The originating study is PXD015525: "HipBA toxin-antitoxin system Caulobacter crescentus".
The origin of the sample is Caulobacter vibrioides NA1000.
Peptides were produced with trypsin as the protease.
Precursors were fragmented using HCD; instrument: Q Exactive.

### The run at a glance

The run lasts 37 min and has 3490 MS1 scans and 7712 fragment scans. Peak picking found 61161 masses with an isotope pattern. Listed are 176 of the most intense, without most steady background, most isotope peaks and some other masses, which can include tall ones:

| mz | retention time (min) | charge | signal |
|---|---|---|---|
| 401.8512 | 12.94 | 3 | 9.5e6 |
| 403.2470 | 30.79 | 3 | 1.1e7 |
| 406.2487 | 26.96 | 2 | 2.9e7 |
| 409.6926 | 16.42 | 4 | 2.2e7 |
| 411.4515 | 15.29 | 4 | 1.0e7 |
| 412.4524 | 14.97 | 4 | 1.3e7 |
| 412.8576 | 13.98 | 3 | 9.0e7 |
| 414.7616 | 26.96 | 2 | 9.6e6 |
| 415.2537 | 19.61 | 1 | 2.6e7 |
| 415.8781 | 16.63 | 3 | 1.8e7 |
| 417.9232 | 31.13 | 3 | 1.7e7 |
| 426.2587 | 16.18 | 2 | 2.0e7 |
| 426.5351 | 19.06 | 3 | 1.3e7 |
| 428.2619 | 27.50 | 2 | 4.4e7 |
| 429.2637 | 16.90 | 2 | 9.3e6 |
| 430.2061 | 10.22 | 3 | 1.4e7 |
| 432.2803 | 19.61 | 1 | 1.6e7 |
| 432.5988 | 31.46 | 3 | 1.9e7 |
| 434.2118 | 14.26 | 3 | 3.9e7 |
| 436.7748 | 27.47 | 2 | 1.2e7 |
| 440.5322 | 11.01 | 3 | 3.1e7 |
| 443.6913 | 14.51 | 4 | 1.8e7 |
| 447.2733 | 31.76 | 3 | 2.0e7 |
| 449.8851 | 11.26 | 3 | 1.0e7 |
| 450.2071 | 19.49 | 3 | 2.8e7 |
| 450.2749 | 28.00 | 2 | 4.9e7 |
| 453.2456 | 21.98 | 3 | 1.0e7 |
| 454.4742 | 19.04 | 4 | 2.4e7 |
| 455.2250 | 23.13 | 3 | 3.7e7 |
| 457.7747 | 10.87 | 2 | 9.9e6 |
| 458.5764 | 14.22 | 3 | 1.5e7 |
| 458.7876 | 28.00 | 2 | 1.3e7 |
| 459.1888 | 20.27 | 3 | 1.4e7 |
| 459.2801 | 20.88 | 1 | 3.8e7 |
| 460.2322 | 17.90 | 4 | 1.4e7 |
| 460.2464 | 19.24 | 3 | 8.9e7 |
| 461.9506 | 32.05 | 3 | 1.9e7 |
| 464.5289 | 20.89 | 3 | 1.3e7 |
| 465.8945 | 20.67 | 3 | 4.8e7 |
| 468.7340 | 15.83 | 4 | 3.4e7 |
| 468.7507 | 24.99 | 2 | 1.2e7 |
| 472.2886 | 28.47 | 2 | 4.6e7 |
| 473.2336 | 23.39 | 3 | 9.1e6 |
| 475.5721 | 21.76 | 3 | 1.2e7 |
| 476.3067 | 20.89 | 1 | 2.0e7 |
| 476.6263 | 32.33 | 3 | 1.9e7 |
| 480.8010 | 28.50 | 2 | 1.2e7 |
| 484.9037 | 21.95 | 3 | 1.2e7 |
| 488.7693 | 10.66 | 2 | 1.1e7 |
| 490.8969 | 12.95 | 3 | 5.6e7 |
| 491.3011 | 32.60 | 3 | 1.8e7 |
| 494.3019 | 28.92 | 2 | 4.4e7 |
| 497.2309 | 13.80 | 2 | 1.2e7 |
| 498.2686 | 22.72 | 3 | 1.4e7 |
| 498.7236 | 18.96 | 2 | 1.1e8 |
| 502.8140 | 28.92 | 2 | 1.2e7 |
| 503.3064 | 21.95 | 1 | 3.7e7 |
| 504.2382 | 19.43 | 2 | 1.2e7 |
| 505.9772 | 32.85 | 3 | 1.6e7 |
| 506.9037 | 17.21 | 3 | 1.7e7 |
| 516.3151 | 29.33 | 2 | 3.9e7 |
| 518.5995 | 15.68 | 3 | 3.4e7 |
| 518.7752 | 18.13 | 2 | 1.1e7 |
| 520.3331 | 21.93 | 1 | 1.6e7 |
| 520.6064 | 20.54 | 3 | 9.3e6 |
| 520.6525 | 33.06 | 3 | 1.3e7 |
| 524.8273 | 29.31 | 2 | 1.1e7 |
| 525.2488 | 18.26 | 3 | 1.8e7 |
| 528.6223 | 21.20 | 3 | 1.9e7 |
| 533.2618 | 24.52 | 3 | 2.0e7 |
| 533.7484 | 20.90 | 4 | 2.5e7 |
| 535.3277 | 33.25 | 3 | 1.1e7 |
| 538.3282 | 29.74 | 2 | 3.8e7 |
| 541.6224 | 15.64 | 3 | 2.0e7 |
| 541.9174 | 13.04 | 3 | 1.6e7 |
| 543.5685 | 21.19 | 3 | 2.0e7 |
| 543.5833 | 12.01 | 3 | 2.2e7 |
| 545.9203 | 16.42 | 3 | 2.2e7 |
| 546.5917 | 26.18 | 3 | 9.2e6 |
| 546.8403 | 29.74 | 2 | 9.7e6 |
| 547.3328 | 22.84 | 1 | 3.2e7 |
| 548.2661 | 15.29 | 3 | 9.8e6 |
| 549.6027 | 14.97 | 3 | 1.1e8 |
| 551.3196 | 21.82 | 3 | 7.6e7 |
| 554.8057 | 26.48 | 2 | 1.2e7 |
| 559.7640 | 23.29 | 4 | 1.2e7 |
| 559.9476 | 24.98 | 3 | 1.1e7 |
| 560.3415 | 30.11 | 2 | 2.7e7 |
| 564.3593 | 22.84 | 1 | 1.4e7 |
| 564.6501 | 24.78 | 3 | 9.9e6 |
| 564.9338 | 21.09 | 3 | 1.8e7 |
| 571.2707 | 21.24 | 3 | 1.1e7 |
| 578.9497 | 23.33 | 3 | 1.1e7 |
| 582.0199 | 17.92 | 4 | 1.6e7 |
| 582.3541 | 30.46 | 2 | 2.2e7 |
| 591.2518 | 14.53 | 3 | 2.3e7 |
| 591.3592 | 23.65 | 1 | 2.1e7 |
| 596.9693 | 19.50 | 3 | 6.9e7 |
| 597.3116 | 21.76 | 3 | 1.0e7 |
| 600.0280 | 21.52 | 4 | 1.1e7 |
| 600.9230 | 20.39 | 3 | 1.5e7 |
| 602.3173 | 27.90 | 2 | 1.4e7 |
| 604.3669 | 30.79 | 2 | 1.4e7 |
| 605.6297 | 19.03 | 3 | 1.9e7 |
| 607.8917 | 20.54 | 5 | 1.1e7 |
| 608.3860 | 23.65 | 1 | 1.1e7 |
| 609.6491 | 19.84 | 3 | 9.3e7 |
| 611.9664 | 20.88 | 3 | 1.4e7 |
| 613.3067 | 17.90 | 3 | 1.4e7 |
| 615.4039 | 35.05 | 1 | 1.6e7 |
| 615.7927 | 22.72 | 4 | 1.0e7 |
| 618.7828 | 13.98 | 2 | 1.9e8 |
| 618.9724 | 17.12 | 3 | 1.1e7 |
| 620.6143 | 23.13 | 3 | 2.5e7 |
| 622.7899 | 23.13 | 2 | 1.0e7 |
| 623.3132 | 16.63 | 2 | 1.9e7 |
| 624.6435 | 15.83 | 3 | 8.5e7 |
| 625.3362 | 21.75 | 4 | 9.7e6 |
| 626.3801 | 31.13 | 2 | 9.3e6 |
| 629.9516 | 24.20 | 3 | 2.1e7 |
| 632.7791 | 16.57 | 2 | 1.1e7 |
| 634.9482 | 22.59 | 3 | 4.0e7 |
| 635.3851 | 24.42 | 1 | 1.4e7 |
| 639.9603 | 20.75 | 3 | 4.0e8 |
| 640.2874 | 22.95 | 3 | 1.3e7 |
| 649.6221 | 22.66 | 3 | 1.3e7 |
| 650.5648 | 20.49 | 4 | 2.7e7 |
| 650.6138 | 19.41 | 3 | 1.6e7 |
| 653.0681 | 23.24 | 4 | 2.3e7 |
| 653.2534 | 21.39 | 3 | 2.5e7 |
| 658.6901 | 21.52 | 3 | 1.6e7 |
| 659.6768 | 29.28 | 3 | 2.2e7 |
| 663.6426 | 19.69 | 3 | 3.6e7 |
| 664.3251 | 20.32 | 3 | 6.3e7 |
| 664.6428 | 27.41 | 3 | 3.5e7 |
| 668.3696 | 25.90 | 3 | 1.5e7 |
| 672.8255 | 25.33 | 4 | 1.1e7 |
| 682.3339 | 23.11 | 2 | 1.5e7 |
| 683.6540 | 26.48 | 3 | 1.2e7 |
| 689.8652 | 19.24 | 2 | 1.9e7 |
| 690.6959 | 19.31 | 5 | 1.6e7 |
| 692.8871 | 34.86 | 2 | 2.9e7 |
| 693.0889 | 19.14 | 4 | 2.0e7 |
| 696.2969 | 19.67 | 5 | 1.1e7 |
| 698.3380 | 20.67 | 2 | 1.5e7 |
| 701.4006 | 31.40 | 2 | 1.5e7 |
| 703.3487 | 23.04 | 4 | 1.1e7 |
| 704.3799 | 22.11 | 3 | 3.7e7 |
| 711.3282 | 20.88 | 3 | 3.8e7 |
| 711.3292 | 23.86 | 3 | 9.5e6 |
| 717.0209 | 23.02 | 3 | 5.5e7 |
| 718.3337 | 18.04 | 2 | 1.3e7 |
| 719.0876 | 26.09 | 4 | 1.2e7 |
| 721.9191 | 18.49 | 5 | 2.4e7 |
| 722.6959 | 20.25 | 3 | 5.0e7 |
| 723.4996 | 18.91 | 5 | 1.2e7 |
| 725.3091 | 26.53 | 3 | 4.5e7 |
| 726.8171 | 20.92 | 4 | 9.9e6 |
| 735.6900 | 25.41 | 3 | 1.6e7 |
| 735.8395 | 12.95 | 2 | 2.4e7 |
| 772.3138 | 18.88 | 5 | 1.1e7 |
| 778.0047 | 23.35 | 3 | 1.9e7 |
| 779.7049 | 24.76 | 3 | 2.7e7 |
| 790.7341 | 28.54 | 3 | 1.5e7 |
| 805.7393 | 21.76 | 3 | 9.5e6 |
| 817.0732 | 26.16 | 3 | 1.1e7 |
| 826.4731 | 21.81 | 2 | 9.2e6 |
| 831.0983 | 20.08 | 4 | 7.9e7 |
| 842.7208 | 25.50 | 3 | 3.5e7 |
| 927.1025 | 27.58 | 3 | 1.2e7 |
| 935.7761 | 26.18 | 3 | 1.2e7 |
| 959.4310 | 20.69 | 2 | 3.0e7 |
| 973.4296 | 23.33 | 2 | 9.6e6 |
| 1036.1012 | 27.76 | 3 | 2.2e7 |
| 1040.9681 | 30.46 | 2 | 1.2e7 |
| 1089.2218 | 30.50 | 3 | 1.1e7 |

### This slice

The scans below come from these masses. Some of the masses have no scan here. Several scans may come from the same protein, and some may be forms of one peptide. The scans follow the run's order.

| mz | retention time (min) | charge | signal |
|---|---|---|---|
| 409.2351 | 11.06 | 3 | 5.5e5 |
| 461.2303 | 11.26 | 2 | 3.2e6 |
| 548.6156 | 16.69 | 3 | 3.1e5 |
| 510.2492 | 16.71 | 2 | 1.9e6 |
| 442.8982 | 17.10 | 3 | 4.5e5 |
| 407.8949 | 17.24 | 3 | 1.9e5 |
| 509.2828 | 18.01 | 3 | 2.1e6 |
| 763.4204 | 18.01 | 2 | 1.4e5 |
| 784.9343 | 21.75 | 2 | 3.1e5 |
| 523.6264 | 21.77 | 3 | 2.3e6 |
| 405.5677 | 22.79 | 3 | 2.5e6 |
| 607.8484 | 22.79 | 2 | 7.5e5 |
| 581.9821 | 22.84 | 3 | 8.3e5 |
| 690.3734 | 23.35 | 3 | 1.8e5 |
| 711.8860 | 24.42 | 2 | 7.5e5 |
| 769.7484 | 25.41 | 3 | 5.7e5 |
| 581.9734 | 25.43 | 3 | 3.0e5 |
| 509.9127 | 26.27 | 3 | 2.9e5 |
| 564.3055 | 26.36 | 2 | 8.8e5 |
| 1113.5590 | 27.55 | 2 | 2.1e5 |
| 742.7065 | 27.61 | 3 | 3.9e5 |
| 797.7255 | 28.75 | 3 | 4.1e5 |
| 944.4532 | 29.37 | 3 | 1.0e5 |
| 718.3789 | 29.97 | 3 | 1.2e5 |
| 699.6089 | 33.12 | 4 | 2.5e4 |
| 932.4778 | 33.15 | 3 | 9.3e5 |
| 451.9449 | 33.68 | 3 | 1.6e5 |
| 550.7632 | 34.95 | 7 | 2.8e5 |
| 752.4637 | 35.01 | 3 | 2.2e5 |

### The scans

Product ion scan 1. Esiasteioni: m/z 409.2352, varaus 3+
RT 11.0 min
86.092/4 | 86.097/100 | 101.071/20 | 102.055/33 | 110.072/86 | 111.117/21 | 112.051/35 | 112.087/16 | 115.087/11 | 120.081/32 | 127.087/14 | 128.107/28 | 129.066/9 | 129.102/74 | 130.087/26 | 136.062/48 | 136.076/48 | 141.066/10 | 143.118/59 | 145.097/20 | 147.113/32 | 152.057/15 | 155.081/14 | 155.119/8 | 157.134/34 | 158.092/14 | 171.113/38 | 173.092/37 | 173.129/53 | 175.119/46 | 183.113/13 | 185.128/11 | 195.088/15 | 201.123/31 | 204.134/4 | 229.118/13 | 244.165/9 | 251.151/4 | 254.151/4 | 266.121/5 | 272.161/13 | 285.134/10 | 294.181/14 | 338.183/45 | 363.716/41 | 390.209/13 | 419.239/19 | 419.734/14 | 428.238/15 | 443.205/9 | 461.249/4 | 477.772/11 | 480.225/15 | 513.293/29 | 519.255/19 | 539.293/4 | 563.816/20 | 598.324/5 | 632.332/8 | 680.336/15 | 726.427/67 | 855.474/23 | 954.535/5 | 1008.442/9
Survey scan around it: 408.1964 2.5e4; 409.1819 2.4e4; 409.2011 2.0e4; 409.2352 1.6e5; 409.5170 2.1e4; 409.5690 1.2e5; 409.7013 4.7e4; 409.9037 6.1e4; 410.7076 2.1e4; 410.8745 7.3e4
Interpretation: VTAVEPARTGPK [0.99]
From: Peptidase, M16 family (CCNA_03699, A0A0H3CC94)
Ions assigned: 102.06 imm. E | 112.09 imm. R-NH3 | 129.10 y1-H2O | 130.09 y1-NH3 | 147.11 y1 | 173.13 a2 | 183.11 b2-H2O | 201.12 b2 | 244.17 y2 | 254.15 b3-H2O | 272.16 b3 | 363.72 y7²⁺ | 419.24 y8-H2O²⁺ | 428.24 y8²⁺ | 477.77 y9²⁺ | 513.29 y10²⁺ | 563.82 y11²⁺ | 726.43 y7 | 855.47 y8 | 954.54 y9

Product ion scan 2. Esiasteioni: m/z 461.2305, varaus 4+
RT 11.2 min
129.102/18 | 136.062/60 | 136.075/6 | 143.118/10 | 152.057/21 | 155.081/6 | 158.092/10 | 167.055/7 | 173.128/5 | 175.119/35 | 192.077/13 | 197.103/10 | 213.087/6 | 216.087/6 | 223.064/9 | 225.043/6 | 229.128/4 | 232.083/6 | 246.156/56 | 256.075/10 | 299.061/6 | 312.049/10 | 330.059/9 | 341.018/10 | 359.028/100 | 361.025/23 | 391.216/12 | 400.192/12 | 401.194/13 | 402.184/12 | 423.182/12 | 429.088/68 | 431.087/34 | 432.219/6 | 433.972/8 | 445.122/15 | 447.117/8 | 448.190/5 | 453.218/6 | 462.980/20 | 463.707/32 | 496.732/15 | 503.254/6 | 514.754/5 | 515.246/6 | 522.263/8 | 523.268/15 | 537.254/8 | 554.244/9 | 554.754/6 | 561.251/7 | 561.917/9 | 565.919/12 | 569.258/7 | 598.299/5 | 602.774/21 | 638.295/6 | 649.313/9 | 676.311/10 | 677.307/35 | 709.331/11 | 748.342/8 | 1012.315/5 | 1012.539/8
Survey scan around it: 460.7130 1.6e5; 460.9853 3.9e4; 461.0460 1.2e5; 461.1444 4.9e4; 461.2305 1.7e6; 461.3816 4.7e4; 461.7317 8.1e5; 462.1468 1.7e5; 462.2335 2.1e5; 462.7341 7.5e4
Interpretation: no peptide assigned

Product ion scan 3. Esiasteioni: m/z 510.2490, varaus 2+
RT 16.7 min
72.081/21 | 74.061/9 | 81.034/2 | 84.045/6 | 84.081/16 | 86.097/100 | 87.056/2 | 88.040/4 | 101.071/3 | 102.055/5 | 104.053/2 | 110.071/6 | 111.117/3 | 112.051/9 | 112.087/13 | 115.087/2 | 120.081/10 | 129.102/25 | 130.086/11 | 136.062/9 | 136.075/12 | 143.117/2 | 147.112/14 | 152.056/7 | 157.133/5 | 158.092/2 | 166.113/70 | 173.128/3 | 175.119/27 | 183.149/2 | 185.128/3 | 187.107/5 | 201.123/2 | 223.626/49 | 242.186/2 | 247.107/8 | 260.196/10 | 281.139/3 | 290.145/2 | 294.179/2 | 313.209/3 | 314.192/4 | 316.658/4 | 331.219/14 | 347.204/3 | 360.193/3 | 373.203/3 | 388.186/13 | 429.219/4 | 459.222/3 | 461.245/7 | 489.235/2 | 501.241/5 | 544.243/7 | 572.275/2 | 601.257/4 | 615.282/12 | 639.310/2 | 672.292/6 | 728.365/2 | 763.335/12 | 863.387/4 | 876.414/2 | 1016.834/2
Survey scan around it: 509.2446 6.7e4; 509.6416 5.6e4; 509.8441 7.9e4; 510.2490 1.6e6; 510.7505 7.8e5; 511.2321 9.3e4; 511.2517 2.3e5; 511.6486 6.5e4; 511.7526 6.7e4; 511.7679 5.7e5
Interpretation: (pyro)-QYLADDRR [0.99]
From: Peptidase, M16 family (CCNA_03699, A0A0H3CC94)
Ions assigned: 84.05 a1 | 86.10 imm. L/I | 88.04 imm. D | 101.07 imm. Q | 112.09 imm. R-NH3 | 136.08 imm. Y | 158.09 y1-NH3 | 175.12 y1 | 247.11 a2 | 281.14 y4²⁺ | 313.21 y2-H2O | 314.19 y2-NH3 | 316.66 y5²⁺ | 331.22 y2 | 360.19 a3 | 373.20 y6²⁺ | 388.19 b3 | 429.22 y3-NH3 | 459.22 b4 | 501.24 precursor-H2O²⁺ | 544.24 y4-NH3 | 615.28 y5-NH3 | 728.37 y6-NH3

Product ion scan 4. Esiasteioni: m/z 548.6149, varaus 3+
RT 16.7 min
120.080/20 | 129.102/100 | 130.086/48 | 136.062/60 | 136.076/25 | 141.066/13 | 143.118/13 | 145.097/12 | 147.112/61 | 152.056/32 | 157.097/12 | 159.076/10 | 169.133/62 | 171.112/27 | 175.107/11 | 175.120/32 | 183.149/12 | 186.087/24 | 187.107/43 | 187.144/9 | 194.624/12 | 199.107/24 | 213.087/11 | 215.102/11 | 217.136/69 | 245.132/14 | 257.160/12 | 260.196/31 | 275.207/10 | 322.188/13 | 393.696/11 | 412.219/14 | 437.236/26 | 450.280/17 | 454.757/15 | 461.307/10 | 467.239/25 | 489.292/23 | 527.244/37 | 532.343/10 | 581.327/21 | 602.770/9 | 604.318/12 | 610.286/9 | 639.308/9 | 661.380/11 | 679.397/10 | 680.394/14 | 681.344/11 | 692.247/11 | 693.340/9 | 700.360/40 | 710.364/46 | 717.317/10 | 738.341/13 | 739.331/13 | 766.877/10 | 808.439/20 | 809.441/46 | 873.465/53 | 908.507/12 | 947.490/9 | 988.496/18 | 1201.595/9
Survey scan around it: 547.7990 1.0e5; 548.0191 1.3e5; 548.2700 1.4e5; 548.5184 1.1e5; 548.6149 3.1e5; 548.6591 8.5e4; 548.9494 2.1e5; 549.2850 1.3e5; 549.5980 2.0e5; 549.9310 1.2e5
Interpretation: IMPTGGVDPDEASVKK [0.99]
From: 4-hydroxy-2-oxoglutarate aldolase/2-dehydro-3-deoxyphosphogluconate aldolase (CCNA_01562, A0A0H3C6Y5)
Ions assigned: 129.10 y1-H2O | 130.09 y1-NH3 | 147.11 y1 | 217.14 a2 | 245.13 b2 | 275.21 y2 | 322.19 y6-H2O²⁺ | 412.22 internal PTGGV | 437.24 y8²⁺ | 461.31 y4 | 467.24 y14³⁺ | 527.24 internal PTGGVD | 532.34 y5 | 661.38 y6 | 700.36 y14²⁺ | 873.47 y8 | 988.50 y9 | 1201.60 y12

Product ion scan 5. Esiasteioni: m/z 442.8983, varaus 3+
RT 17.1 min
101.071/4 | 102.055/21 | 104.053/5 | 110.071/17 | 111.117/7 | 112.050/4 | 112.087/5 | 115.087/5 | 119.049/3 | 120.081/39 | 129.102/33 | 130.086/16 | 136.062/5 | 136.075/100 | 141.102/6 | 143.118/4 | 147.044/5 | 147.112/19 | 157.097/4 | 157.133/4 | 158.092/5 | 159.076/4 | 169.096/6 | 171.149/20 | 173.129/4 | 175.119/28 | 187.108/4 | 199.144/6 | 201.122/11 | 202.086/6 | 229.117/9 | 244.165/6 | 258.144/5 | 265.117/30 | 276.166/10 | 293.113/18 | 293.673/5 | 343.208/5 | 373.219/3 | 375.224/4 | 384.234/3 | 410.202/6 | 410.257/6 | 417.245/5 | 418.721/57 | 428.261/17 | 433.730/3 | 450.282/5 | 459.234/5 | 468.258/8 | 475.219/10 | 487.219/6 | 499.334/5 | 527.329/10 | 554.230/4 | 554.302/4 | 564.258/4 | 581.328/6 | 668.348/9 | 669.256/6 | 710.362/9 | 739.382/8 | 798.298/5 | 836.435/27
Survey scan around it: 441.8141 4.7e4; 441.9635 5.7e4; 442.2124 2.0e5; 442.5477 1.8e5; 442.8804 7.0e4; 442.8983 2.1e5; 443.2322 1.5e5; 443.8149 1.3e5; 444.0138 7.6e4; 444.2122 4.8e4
Interpretation: YEVVPANHLER [0.99]
From: Peptidase, M16 family (CCNA_03699, A0A0H3CC94)
Ions assigned: 102.06 imm. E | 110.07 imm. H | 112.09 imm. R-NH3 | 136.08 imm. Y | 141.10 internal PA-CO | 158.09 y1-NH3 | 169.10 internal PA | 171.15 internal VV-CO | 175.12 y1 | 199.14 internal VV | 201.12 internal EV-CO | 229.12 internal EV | 265.12 a2 | 293.11 b2 | 417.25 y3 | 418.72 y7²⁺ | 468.26 y8²⁺ | 554.30 y4 | 668.35 y5 | 739.38 y6 | 836.44 y7

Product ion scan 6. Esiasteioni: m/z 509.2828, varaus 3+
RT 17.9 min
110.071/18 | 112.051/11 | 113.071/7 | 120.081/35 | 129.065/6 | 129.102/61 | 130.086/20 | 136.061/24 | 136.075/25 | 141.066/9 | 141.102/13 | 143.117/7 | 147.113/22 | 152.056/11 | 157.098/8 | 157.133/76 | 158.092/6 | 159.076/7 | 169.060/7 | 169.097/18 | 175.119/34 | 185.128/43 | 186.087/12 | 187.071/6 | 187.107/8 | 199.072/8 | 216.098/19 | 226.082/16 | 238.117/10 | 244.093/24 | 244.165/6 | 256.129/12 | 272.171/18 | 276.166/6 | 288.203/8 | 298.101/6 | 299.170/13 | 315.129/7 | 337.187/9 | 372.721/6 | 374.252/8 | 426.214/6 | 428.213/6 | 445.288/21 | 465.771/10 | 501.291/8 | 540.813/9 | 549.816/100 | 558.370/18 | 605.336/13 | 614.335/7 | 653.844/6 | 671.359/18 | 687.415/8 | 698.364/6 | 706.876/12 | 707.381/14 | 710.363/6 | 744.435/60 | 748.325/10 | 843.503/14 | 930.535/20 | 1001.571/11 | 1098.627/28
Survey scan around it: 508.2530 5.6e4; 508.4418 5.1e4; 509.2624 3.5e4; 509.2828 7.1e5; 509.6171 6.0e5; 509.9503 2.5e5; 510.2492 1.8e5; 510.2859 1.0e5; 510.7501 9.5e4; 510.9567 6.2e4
Interpretation: LANEPASVGELAARK [0.99]
From: Peptidase, M16 family (CCNA_03699, A0A0H3CC94)
Ions assigned: 129.10 y1-H2O | 130.09 y1-NH3 | 141.07 internal AS-H2O | 141.10 internal PA-CO | 147.11 y1 | 157.10 internal VG | 157.13 a2 | 158.09 internal AN-CO | 159.08 internal AS | 169.06 internal GE-H2O | 169.10 internal PA | 185.13 b2 | 186.09 internal AN | 187.07 internal GE | 187.11 internal SV | 216.10 internal NE-CO | 226.08 internal NE-H2O | 238.12 internal PAS-H2O | 244.09 internal NE | 256.13 internal PAS | 299.17 b3 | 315.13 internal ANE | 372.72 y7²⁺ | 374.25 y3 | 428.21 b4 | 445.29 y4 | 465.77 y9²⁺ | 501.29 y10²⁺ | 540.81 y11-H2O²⁺ | 549.82 y11²⁺ | 558.37 y5 | 605.34 y12-H2O²⁺ | 614.34 y12²⁺ | 671.36 y13²⁺ | 687.42 y6 | 698.36 y14-NH3²⁺ | 706.88 y14²⁺ | 707.38 y14²⁺ 13C | 744.44 y7 | 843.50 y8 | 930.54 y9 | 1001.57 y10 | 1098.63 y11

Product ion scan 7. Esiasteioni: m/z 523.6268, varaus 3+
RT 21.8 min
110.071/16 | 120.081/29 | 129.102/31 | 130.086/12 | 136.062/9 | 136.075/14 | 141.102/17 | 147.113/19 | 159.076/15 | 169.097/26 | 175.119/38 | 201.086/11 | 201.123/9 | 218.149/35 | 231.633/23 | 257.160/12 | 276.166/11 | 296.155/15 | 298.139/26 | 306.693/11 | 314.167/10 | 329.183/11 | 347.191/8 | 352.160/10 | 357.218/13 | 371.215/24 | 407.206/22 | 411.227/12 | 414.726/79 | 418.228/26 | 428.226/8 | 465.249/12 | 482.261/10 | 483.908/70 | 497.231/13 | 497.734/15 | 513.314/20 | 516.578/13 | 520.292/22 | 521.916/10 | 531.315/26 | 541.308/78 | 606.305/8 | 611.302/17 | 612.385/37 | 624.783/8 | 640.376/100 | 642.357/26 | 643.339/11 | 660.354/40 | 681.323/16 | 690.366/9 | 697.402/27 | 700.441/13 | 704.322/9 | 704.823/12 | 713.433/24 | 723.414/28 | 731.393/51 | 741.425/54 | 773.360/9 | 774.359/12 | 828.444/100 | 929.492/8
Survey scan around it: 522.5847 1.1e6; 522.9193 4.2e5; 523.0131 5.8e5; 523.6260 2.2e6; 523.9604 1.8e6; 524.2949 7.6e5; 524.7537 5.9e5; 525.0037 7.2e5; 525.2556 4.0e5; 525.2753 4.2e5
Interpretation: VRDGLVTPAELAEAK [0.99]
From: Peptidase, M16 family (CCNA_03699, A0A0H3CC94)
Ions assigned: 120.08 b2-NH3²⁺ | 129.10 y1-H2O | 130.09 y1-NH3 | 141.10 internal PA-CO | 147.11 y1 | 169.10 internal PA | 201.09 internal AE | 201.12 y2-NH3 | 218.15 y2 | 298.14 internal PAE | 329.18 y3-H2O | 347.19 y3 | 371.22 b7²⁺ | 411.23 b8-NH3²⁺ | 414.73 y8²⁺ | 418.23 y4 | 428.23 b4 | 465.25 y9²⁺ | 482.26 internal PAELA | 513.31 a5 | 531.32 y5 | 541.31 b5 | 611.30 internal PAELAE | 612.39 a6 | 640.38 b6 | 660.35 y6 | 713.43 a7 | 723.41 b7-H2O | 731.39 y7 | 741.43 b7 | 828.44 y8 | 929.49 y9

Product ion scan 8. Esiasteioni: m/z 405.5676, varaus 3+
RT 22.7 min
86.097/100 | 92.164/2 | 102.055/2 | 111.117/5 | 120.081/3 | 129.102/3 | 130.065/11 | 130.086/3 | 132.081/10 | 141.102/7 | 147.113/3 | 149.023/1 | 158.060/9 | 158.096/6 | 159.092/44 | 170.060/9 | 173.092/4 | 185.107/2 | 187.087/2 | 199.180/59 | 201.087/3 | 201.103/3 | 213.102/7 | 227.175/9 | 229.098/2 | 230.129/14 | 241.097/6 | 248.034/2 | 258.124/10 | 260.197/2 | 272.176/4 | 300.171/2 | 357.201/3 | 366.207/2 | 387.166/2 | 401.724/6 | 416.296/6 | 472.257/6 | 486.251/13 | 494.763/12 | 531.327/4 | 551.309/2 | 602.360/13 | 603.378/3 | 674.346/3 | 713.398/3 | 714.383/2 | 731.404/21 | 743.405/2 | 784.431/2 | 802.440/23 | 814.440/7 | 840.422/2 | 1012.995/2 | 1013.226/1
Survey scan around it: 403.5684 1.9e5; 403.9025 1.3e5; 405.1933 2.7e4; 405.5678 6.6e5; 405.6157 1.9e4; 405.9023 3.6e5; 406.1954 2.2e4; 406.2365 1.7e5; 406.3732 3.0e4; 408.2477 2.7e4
Interpretation: LIWAEADRLK [0.99]
From: Peptidase, M16 family (CCNA_03699, A0A0H3CC94)
Ions assigned: 86.10 imm. L/I | 102.06 imm. E | 129.10 y1-H2O | 130.09 y1-NH3 | 147.11 y1 | 159.09 imm. W | 173.09 internal AE-CO | 199.18 a2 | 201.09 internal AE | 227.18 b2 | 230.13 internal WA-CO | 258.12 internal WA | 260.20 y2 | 272.18 internal IW-CO | 300.17 internal IW | 357.20 y6-H2O²⁺ | 366.21 y6²⁺ | 387.17 internal WAE | 401.72 y7²⁺ | 416.30 y3 | 486.25 y8-NH3²⁺ | 494.76 y8²⁺ | 531.33 y4 | 551.31 y9²⁺ | 602.36 y5 | 713.40 y6-H2O | 714.38 y6-NH3 | 731.40 y6 | 784.43 y7-H2O | 802.44 y7

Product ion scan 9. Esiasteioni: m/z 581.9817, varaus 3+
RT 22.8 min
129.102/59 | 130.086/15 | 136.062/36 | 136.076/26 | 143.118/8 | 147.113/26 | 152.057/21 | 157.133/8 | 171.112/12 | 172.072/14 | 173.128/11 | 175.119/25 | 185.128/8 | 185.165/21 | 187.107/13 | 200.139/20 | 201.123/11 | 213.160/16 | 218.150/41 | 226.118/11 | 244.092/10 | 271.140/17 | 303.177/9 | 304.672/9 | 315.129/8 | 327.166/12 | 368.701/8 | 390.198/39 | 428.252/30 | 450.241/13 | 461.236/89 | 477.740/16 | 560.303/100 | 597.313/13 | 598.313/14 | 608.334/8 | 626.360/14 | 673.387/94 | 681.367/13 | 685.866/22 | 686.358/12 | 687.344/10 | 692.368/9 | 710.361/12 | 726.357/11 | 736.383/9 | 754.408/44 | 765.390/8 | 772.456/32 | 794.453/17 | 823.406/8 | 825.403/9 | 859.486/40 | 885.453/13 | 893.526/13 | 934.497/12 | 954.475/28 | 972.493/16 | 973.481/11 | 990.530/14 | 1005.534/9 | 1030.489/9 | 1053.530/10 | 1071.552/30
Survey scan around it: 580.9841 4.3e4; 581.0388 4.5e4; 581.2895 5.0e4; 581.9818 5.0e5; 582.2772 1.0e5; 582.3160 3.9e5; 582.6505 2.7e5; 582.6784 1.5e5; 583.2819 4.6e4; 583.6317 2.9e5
Interpretation: AKLDPTQMSVIVAGDAK [0.99]
From: Peptidase, M16 family (CCNA_03699, A0A0H3CC94)
Ions assigned: 129.10 y1-H2O | 130.09 y1-NH3 | 143.12 internal VA-CO | 147.11 y1 | 171.11 internal VA | 185.17 internal VI-CO | 187.11 internal SV | 200.14 b2 | 201.12 y2-NH3 | 213.16 internal VI | 218.15 y2 | 244.09 internal AGD | 304.67 b6-H2O²⁺ | 315.13 internal AGDA | 327.17 internal PTQ | 368.70 b7-H2O²⁺ | 390.20 y4 | 428.25 b4 | 461.24 y5 | 477.74 b9-H2O²⁺ | 560.30 y6 | 608.33 b6-H2O | 673.39 y7 | 754.41 b7 | 772.46 y8 | 859.49 y9 | 885.45 b8 | 954.48 b9-H2O | 990.53 y10 | 1053.53 b10-H2O | 1071.55 b10

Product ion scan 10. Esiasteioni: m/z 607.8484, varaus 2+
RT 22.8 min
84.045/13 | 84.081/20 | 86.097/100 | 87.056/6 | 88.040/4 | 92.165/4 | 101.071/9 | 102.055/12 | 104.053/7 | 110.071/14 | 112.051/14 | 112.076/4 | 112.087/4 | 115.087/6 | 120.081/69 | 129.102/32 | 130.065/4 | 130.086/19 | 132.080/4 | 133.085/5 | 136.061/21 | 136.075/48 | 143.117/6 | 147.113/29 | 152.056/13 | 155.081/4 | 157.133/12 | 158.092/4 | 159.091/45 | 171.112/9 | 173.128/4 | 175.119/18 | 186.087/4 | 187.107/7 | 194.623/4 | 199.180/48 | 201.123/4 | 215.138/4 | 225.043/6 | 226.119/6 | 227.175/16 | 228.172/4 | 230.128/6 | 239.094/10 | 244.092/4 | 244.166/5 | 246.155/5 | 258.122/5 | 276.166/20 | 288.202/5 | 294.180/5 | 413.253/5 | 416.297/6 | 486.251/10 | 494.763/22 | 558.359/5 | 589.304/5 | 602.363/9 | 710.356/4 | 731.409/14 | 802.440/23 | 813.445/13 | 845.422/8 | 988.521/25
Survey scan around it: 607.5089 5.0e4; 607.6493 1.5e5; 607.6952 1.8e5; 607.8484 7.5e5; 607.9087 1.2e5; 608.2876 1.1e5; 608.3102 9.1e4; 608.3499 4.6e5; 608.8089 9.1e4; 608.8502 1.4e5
Same neutral mass as scan 8, in a different charge state and at about the same time. The peaks in common include that scan's b2, y1, y3, y5, y6, y7 and y8²⁺.
Interpretation: LIWAEADRLK [0.99]
From: Peptidase, M16 family (CCNA_03699, A0A0H3CC94)
Ions assigned: 84.05 imm. E-H2O | 84.08 imm. K-NH3 | 86.10 imm. L/I | 88.04 imm. D | 102.06 imm. E | 112.09 imm. R-NH3 | 129.10 y1-H2O | 130.09 y1-NH3 | 147.11 y1 | 159.09 imm. W | 199.18 a2 | 227.18 b2 | 230.13 internal WA-CO | 258.12 internal WA | 413.25 b3 | 416.30 y3 | 486.25 y8-NH3²⁺ | 494.76 y8²⁺ | 602.36 y5 | 731.41 y6 | 802.44 y7 | 988.52 y8

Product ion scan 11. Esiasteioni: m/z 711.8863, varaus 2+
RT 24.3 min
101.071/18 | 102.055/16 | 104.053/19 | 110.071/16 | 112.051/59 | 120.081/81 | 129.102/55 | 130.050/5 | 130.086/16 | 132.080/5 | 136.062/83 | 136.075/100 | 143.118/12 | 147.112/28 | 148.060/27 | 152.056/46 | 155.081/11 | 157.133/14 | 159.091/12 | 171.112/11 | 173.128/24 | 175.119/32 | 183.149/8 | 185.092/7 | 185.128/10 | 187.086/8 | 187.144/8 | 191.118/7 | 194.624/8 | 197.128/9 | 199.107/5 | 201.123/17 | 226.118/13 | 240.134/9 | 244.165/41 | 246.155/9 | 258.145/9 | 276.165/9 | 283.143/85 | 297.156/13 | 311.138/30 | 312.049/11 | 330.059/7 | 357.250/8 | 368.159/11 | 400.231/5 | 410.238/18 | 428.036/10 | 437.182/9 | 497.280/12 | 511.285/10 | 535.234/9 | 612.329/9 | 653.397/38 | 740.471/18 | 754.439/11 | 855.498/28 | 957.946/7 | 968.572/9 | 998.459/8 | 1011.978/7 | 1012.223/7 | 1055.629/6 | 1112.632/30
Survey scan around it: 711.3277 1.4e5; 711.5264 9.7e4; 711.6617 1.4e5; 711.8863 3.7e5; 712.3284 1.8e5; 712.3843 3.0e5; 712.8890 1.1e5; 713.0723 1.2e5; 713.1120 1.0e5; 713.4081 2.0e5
Interpretation: YFGSLTTPAGAIPK [0.99]
From: Peptidase, M16 family (CCNA_03699, A0A0H3CC94)
Ions assigned: 120.08 imm. F | 129.10 y1-H2O | 130.09 y1-NH3 | 136.08 imm. Y | 147.11 y1 | 157.13 internal AI-CO | 171.11 internal TP-CO | 173.13 internal SL-CO | 185.13 internal AI | 199.11 internal TP | 201.12 internal SL | 226.12 internal PAG | 240.13 internal GSL-H2O | 244.17 y2 | 258.15 internal GSL | 283.14 a2 | 297.16 internal PAGA | 311.14 b2 | 357.25 y3 | 368.16 b3 | 410.24 internal PAGAI | 437.18 b4-H2O | 653.40 y7 | 754.44 y8 | 855.50 y9 | 968.57 y10 | 1055.63 y11 | 1112.63 y12

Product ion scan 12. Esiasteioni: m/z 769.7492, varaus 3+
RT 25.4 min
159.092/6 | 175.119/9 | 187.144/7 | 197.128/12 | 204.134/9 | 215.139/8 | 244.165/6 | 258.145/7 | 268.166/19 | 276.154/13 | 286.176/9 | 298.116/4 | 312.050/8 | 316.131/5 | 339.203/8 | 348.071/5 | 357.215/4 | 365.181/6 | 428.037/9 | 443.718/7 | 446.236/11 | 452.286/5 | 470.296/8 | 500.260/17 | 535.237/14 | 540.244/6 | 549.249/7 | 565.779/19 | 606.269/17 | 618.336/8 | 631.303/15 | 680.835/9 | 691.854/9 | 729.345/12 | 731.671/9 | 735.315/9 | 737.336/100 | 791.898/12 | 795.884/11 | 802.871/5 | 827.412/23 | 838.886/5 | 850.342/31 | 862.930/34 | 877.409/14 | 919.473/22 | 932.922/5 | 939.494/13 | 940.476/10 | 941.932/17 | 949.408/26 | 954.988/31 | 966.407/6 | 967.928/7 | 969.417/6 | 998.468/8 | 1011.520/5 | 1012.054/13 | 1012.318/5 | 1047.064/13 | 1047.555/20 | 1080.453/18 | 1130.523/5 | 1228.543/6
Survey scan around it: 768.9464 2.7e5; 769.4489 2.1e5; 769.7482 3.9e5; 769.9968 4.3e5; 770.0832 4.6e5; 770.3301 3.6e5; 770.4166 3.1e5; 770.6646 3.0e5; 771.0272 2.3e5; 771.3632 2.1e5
Interpretation: LTALALAAAETRGEPLPADAAER [0.99]
From: Glutamate--tRNA ligase (gltX, Q9A721)
Ions assigned: 175.12 y1 | 187.14 a2 | 197.13 b2-H2O | 215.14 b2 | 268.17 b3-H2O | 286.18 b3 | 357.22 internal TALA | 365.18 y7²⁺ | 446.24 y4 | 452.29 b5-H2O | 470.30 b5 | 691.85 y13²⁺ | 729.35 y7 | 791.90 y15²⁺ | 827.41 y16²⁺ | 862.93 y17²⁺ | 919.47 y18²⁺ | 939.49 y9 | 954.99 y19²⁺

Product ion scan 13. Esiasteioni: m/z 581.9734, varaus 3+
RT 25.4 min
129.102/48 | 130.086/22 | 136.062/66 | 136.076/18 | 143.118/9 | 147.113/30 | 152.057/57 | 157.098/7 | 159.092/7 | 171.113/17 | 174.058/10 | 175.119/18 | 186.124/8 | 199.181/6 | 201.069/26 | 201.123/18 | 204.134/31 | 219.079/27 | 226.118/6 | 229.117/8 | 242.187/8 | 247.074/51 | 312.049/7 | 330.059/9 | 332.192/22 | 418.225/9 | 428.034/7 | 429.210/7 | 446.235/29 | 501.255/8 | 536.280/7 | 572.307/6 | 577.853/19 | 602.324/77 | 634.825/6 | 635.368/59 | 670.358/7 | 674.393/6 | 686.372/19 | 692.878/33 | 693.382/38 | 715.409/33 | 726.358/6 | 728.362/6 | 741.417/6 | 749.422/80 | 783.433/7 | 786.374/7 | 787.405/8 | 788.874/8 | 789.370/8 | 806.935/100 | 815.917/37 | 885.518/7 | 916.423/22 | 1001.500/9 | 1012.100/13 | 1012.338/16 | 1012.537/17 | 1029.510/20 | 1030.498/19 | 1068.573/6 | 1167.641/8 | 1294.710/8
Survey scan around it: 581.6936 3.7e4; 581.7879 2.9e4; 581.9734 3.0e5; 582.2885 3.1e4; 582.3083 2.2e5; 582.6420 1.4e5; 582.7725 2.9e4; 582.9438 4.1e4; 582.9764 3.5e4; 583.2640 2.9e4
Interpretation: MDLDDRIGLLGVNGAGK [0.99]
From: ABC transporter ATP-binding protein (CCNA_01769, A0A0H3C913)
Ions assigned: 129.10 y1-H2O | 130.09 y1-NH3 | 143.12 internal IG-CO | 147.11 y1 | 157.10 internal GV | 171.11 internal IG | 186.12 y2-H2O | 201.12 internal DL-CO | 204.13 y2 | 219.08 a2 | 229.12 internal DL | 247.07 b2 | 332.19 y4 | 429.21 y5-NH3 | 446.24 y5 | 577.85 y12²⁺ | 602.32 y7 | 635.37 y13²⁺ | 692.88 y14²⁺ | 693.38 y14²⁺ 13C | 715.41 y8 | 749.42 y15²⁺ | 806.94 y16²⁺ | 885.52 y10 | 916.42 b8 | 1029.51 b9

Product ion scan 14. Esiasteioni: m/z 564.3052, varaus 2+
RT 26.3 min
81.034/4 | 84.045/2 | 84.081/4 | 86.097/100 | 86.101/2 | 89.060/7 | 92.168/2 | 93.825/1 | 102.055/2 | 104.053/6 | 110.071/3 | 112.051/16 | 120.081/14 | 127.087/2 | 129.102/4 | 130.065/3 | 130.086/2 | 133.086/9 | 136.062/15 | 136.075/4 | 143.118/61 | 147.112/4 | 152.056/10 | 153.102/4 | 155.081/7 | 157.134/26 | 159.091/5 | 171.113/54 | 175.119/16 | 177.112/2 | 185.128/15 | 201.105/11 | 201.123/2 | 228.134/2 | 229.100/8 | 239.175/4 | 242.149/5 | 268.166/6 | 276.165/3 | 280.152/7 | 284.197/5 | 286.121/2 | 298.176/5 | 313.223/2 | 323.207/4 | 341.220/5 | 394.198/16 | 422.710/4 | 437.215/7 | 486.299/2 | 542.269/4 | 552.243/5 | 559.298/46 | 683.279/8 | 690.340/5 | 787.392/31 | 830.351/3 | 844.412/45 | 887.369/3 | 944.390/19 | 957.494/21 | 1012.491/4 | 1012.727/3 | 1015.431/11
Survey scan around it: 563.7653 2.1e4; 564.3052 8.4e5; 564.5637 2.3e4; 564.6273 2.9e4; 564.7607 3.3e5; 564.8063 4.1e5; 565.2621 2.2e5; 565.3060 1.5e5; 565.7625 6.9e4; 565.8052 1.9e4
Interpretation: AVLGPMPWTR [0.99]
From: 4-hydroxy-2-oxoglutarate aldolase/2-dehydro-3-deoxyphosphogluconate aldolase (CCNA_01562, A0A0H3C6Y5)
Ions assigned: 86.10 imm. L/I | 104.05 imm. M | 127.09 internal GP-CO | 143.12 a2 | 153.10 b2-H2O | 155.08 internal GP | 159.09 imm. W | 171.11 b2 | 175.12 y1 | 201.11 internal PM-CO | 229.10 internal PM | 268.17 internal LGP | 276.17 y2 | 284.20 b3 | 286.12 internal GPM | 313.22 a4 | 323.21 b4-H2O | 341.22 b4 | 394.20 y6²⁺ | 422.71 y7²⁺ | 542.27 y4-NH3 | 559.30 y4 | 690.34 y5 | 787.39 y6 | 844.41 y7 | 957.49 y8
Probably mixed in: IAGGFMDFDR [z=2] - 185.13 b2 | 242.15 b3 | 437.22 y3 | 552.24 y4 | 683.28 y5 | 830.35 y6 | 887.37 y7 | 944.39 y8 | 1015.43 y9

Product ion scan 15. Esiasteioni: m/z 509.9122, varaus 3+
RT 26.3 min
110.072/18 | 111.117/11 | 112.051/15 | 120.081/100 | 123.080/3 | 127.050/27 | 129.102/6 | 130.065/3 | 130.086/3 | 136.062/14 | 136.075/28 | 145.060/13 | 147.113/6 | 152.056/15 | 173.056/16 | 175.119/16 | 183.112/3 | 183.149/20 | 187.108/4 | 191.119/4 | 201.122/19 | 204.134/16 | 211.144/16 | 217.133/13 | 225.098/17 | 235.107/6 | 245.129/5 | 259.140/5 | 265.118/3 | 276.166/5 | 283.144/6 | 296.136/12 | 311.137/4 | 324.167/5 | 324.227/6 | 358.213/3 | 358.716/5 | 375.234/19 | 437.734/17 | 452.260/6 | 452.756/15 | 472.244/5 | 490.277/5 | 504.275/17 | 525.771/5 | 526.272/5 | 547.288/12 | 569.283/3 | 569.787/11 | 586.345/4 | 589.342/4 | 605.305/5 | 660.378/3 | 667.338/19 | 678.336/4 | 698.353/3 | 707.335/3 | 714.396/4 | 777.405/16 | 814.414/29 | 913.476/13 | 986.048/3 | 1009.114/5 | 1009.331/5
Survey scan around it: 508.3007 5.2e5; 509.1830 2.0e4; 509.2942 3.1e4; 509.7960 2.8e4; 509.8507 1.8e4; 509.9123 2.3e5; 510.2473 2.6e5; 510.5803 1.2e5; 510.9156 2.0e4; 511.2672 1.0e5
Interpretation: GDFASHVFYEVTR [0.99]
From: 4-hydroxy-2-oxoglutarate aldolase/2-dehydro-3-deoxyphosphogluconate aldolase (CCNA_01562, A0A0H3C6Y5)
Ions assigned: 110.07 imm. H | 120.08 imm. F | 136.08 imm. Y | 145.06 a2 | 173.06 b2 | 175.12 y1 | 183.11 internal VT-H2O | 201.12 internal VT | 225.10 internal SH | 259.14 y2-NH3 | 276.17 y2 | 283.14 internal FY-CO | 296.14 internal ASH | 311.14 internal FY | 324.17 internal SHV | 358.21 y3-NH3 | 375.23 y3 | 504.28 y4 | 525.77 y8²⁺ | 526.27 y8²⁺ 13C | 569.28 y9²⁺ | 667.34 y5 | 678.34 y11²⁺ | 814.41 y6 | 913.48 y7

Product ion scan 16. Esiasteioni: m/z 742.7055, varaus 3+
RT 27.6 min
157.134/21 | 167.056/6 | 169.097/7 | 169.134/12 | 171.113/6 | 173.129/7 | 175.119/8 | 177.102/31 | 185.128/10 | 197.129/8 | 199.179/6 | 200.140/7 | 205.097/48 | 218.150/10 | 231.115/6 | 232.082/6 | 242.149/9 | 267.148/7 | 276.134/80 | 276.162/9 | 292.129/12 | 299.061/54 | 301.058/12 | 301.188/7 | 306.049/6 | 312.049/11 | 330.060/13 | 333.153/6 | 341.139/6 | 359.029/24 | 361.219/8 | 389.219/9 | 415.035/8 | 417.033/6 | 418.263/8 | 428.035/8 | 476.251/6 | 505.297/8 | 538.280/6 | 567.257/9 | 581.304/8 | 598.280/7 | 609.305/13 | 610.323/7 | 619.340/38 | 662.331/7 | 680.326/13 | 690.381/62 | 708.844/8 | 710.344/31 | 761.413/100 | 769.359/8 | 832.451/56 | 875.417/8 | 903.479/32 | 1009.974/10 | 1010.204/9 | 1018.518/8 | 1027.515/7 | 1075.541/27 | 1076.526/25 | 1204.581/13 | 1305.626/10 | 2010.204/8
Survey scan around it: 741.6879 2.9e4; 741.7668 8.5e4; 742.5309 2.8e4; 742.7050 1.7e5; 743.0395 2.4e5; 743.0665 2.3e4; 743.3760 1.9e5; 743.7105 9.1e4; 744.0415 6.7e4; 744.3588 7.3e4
Interpretation: GFAIGYALQTEGDAAAANSSLAK [0.99]
From: Peptidase, M16 family (CCNA_03699, A0A0H3CC94)
Ions assigned: 157.13 internal AI-CO | 171.11 internal IG | 177.10 a2 | 185.13 internal AI | 200.14 y2-H2O | 205.10 b2 | 218.15 y2 | 242.15 internal LQ | 276.13 b3 | 292.13 internal GYA | 389.22 b4 | 418.26 y4 | 476.25 internal YALQ | 505.30 y5 | 581.30 a6 | 609.31 b6 | 619.34 y6 | 662.33 b7-H2O | 690.38 y7 | 761.41 y8 | 832.45 y9 | 903.48 y10 | 1018.52 y11 | 1075.54 y12 | 1076.53 y22-NH3²⁺ | 1204.58 y13 | 1305.63 y14

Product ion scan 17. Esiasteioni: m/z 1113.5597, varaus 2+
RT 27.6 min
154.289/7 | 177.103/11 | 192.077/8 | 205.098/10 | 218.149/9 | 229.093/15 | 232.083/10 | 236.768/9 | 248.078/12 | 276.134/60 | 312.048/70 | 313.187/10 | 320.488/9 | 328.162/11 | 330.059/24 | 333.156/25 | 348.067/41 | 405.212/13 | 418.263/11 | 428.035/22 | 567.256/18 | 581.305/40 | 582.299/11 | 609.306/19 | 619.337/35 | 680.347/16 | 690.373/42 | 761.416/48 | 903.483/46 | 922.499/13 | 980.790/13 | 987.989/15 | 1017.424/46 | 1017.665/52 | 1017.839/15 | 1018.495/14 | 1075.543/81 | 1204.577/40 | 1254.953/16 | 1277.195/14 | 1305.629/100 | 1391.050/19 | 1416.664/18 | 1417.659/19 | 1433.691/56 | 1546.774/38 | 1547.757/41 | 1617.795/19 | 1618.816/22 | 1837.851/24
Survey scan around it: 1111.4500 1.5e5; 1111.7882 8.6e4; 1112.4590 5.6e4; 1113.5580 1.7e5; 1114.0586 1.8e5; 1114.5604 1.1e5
Same neutral mass as scan 16, at another charge and at about the same time. Shared peaks include that scan's y4, y6, y7, y8, y10, y12, y13 and y14.
Interpretation: GFAIGYALQTEGDAAAANSSLAK [0.99]
From: Peptidase, M16 family (CCNA_03699, A0A0H3CC94)
Ions assigned: 177.10 a2 | 205.10 b2 | 218.15 y2 | 276.13 b3 | 313.19 internal ALQ | 328.16 internal AAAN | 405.21 internal AIGY | 418.26 y4 | 581.31 a6 | 609.31 b6 | 619.34 y6 | 680.35 b7 | 690.37 y7 | 761.42 y8 | 903.48 y10 | 1075.54 y12 | 1204.58 y13 | 1305.63 y14 | 1416.66 y15-NH3 | 1417.66 y15-NH3 13C | 1433.69 y15 | 1546.77 y16 | 1617.80 y17

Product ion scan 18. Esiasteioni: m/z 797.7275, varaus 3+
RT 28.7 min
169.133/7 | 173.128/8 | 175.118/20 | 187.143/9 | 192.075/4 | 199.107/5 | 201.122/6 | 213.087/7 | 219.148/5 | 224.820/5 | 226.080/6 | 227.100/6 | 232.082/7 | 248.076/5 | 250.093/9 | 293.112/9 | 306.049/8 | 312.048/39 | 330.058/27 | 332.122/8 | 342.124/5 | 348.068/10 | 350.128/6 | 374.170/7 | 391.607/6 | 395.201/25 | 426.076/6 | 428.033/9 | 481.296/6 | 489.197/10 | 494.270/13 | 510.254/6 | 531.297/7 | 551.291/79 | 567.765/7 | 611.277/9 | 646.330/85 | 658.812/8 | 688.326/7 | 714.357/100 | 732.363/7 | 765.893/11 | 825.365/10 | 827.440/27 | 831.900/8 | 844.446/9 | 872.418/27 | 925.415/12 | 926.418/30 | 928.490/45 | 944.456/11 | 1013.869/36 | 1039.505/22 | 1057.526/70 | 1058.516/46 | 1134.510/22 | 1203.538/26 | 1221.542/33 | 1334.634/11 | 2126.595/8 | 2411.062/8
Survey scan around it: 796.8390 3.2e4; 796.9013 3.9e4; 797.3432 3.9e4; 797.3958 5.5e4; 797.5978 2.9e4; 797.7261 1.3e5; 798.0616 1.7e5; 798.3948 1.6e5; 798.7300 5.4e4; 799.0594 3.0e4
Interpretation: FRQVDPEFDSIETLYGVGYR [0.99]
From: Two-component response regulator chvI (chvI, A0A0H3C437)
Ions assigned: 173.13 internal SI-CO | 175.12 y1 | 199.11 internal PE-CO | 201.12 internal SI | 213.09 internal DP | 227.10 internal PE | 374.17 internal PEF | 395.20 y3 | 489.20 internal DPEF | 494.27 y4 | 510.25 b8²⁺ | 531.30 b4 | 551.29 y5 | 567.77 b9²⁺ | 611.28 b10²⁺ | 646.33 b5 | 658.81 b11-H2O²⁺ | 714.36 y6 | 827.44 y7 | 872.42 b7 | 928.49 y8 | 1039.51 y9-H2O | 1057.53 y9 | 1134.51 b9 | 1203.54 b10-H2O | 1221.54 b10 | 1334.63 b11

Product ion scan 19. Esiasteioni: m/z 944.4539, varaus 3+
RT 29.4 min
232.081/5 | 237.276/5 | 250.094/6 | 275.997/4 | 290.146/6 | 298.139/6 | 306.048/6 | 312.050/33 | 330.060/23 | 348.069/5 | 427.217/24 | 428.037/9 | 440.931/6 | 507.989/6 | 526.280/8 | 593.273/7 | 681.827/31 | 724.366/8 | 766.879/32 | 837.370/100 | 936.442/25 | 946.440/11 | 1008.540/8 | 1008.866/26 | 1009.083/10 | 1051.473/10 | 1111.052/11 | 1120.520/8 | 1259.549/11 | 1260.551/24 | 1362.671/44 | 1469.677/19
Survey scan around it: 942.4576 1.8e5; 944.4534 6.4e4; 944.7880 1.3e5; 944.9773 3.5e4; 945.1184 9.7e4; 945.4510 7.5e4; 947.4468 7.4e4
Interpretation: GHTDTVIDFDGTPLPTLDVPATYDDR [0.90]
From: TonB-dependent receptor (CCNA_00338, A0A0H3C5N1)
Ions assigned: 290.15 y2 | 427.22 internal PTLD | 593.27 b6-H2O | 681.83 y12²⁺ | 724.37 b7 | 837.37 y7 | 936.44 y8 | 1051.47 y9 | 1111.05 y20²⁺ | 1259.55 b12 | 1362.67 y12 | 1469.68 b14

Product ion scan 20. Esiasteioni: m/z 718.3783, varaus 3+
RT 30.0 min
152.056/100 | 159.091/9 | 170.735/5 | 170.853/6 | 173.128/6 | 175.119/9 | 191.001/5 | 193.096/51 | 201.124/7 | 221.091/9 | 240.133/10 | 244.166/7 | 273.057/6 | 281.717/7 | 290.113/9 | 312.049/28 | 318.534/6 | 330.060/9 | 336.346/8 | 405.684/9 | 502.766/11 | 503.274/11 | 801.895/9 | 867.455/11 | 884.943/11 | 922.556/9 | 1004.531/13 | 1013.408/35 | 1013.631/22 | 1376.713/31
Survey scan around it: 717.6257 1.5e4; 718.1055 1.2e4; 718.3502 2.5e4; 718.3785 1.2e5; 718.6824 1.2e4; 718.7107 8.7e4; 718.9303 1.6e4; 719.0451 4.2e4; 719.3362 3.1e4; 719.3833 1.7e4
Interpretation: none found

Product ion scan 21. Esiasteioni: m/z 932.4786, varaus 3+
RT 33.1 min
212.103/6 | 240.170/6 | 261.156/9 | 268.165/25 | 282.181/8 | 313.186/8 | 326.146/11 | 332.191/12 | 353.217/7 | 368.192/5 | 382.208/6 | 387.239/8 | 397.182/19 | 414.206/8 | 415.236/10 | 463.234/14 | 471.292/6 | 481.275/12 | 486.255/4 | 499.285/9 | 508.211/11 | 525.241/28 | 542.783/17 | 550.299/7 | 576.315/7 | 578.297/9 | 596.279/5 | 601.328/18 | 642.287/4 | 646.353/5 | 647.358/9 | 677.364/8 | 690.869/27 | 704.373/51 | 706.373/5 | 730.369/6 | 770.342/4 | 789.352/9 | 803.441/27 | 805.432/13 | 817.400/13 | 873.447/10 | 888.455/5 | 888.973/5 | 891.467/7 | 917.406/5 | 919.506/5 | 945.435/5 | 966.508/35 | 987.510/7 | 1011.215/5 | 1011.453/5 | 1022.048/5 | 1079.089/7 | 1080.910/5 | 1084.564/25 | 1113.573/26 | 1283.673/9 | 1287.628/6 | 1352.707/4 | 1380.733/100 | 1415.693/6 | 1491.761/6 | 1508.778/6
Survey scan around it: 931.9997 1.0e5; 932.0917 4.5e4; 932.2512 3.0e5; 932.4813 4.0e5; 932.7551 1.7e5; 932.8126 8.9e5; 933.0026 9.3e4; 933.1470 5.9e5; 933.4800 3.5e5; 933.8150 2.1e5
Interpretation: IAQSVFSSAPNNAQPGLFYVGAIMAGGK [0.99]
From: Peptidase, M16 family (CCNA_03699, A0A0H3CC94)
Ions assigned: 212.10 internal PN | 261.16 y3 | 268.17 internal PGL | 313.19 b3 | 326.15 internal PNN | 332.19 y4 | 382.21 b4-H2O | 397.18 internal APNN | 415.24 internal PGLF | 463.23 y5 | 471.29 a5 | 481.28 b5-H2O | 499.29 b5 | 525.24 internal PNNAQ | 576.32 y6 | 578.30 internal PGLFY | 646.35 b6 | 647.36 y7 | 677.36 internal PGLFYV | 690.87 y14²⁺ | 704.37 y8 | 803.44 y9 | 873.45 b9-H2O | 891.47 b9 | 966.51 y10 | 1113.57 y11 | 1283.67 y13 | 1287.63 b13 | 1380.73 y14 | 1415.69 b14 | 1491.76 y15-NH3 | 1508.78 y15
Probably mixed in: TGVDLPPVTAAPSSDLNGLLRDAPIGLPGLSEPETVR [z=4] - 486.26 b5 | 601.33 y5 | 730.37 y6 | 817.40 y7 | 987.51 y9 | 1084.56 y10

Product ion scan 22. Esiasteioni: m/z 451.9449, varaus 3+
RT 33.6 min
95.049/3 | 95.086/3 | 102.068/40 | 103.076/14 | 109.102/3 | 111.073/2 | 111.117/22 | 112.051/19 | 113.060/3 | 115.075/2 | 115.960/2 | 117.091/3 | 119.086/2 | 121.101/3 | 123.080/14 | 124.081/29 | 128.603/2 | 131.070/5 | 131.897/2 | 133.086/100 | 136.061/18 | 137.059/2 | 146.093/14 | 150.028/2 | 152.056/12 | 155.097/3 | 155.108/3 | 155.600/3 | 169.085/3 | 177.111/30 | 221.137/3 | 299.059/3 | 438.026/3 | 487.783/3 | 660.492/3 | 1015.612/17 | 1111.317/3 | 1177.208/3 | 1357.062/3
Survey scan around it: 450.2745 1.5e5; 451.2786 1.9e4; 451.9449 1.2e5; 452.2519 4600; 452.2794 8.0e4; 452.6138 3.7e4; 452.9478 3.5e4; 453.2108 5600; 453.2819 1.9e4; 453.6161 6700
Interpretation: AALPKLSAERLGK [0.50]
From: Penicillin-binding protein (B7Z12_07000, A0A258DA78), if the peptide is right
Ions assigned: none made

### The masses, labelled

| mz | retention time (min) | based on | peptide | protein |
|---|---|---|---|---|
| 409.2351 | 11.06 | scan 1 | VTAVEPARTGPK | Peptidase, M16 family (A0A0H3CC94) |
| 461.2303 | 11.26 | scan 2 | unknown | - |
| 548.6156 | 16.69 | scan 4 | IMPTGGVDPDEASVKK | 4-hydroxy-2-oxoglutarate aldolase/2-dehydro-3-deoxyphosphogluconate aldolase (A0A0H3C6Y5) |
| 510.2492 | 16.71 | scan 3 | (pyro)-QYLADDRR | Peptidase, M16 family (A0A0H3CC94) |
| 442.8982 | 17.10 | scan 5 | YEVVPANHLER | Peptidase, M16 family (A0A0H3CC94) |
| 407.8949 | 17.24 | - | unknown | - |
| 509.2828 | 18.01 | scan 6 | LANEPASVGELAARK | Peptidase, M16 family (A0A0H3CC94) |
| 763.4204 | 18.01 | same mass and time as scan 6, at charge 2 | LANEPASVGELAARK | Peptidase, M16 family (A0A0H3CC94) |
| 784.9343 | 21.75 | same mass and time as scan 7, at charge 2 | VRDGLVTPAELAEAK | Peptidase, M16 family (A0A0H3CC94) |
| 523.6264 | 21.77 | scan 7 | VRDGLVTPAELAEAK | Peptidase, M16 family (A0A0H3CC94) |
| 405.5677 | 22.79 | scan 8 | LIWAEADRLK | Peptidase, M16 family (A0A0H3CC94) |
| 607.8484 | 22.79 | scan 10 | LIWAEADRLK | Peptidase, M16 family (A0A0H3CC94) |
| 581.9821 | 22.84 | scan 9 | AKLDPTQMSVIVAGDAK | Peptidase, M16 family (A0A0H3CC94) |
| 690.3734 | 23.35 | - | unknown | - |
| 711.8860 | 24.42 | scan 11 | YFGSLTTPAGAIPK | Peptidase, M16 family (A0A0H3CC94) |
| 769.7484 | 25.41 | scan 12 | LTALALAAAETRGEPLPADAAER | gltX |
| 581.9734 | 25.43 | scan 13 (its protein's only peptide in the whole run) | MDLDDRIGLLGVNGAGK | ABC transporter ATP-binding protein (A0A0H3C913) (rests on one peptide) |
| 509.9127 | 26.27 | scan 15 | GDFASHVFYEVTR | 4-hydroxy-2-oxoglutarate aldolase/2-dehydro-3-deoxyphosphogluconate aldolase (A0A0H3C6Y5) |
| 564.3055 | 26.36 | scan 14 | AVLGPMPWTR | 4-hydroxy-2-oxoglutarate aldolase/2-dehydro-3-deoxyphosphogluconate aldolase (A0A0H3C6Y5) |
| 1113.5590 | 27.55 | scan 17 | GFAIGYALQTEGDAAAANSSLAK | Peptidase, M16 family (A0A0H3CC94) |
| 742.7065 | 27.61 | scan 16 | GFAIGYALQTEGDAAAANSSLAK | Peptidase, M16 family (A0A0H3CC94) |
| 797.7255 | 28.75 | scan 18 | FRQVDPEFDSIETLYGVGYR | chvI |
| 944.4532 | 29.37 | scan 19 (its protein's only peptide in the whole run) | GHTDTVIDFDGTPLPTLDVPATYDDR | TonB-dependent receptor (A0A0H3C5N1) (rests on one peptide) |
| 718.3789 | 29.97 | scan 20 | unknown | - |
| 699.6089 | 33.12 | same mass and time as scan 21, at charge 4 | IAQSVFSSAPNNAQPGLFYVGAIMAGGK | Peptidase, M16 family (A0A0H3CC94) |
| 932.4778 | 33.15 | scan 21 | IAQSVFSSAPNNAQPGLFYVGAIMAGGK | Peptidase, M16 family (A0A0H3CC94) |
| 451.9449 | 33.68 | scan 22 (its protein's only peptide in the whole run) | AALPKLSAERLGK (only a guess) | Penicillin-binding protein (A0A258DA78), if the peptide is right (rests on one peptide) |
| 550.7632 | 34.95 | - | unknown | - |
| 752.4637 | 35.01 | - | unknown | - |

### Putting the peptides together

- Scans 1, 3, 5, 6, 7, 8, 9, 10, 11, 16, 17 and 21: 10 peptides of Peptidase, M16 family (CCNA_03699, A0A0H3CC94). These scans cover residues 130-150, 249-274, 330-357, 373-387, 405-427, 442-449, 833-847 and 902-918 of its 948 residues.
- Scans 4, 14 and 15: 3 peptides of 4-hydroxy-2-oxoglutarate aldolase/2-dehydro-3-deoxyphosphogluconate aldolase (CCNA_01562, A0A0H3C6Y5). These scans cover residues 50-62 and 152-177 of its 224 residues.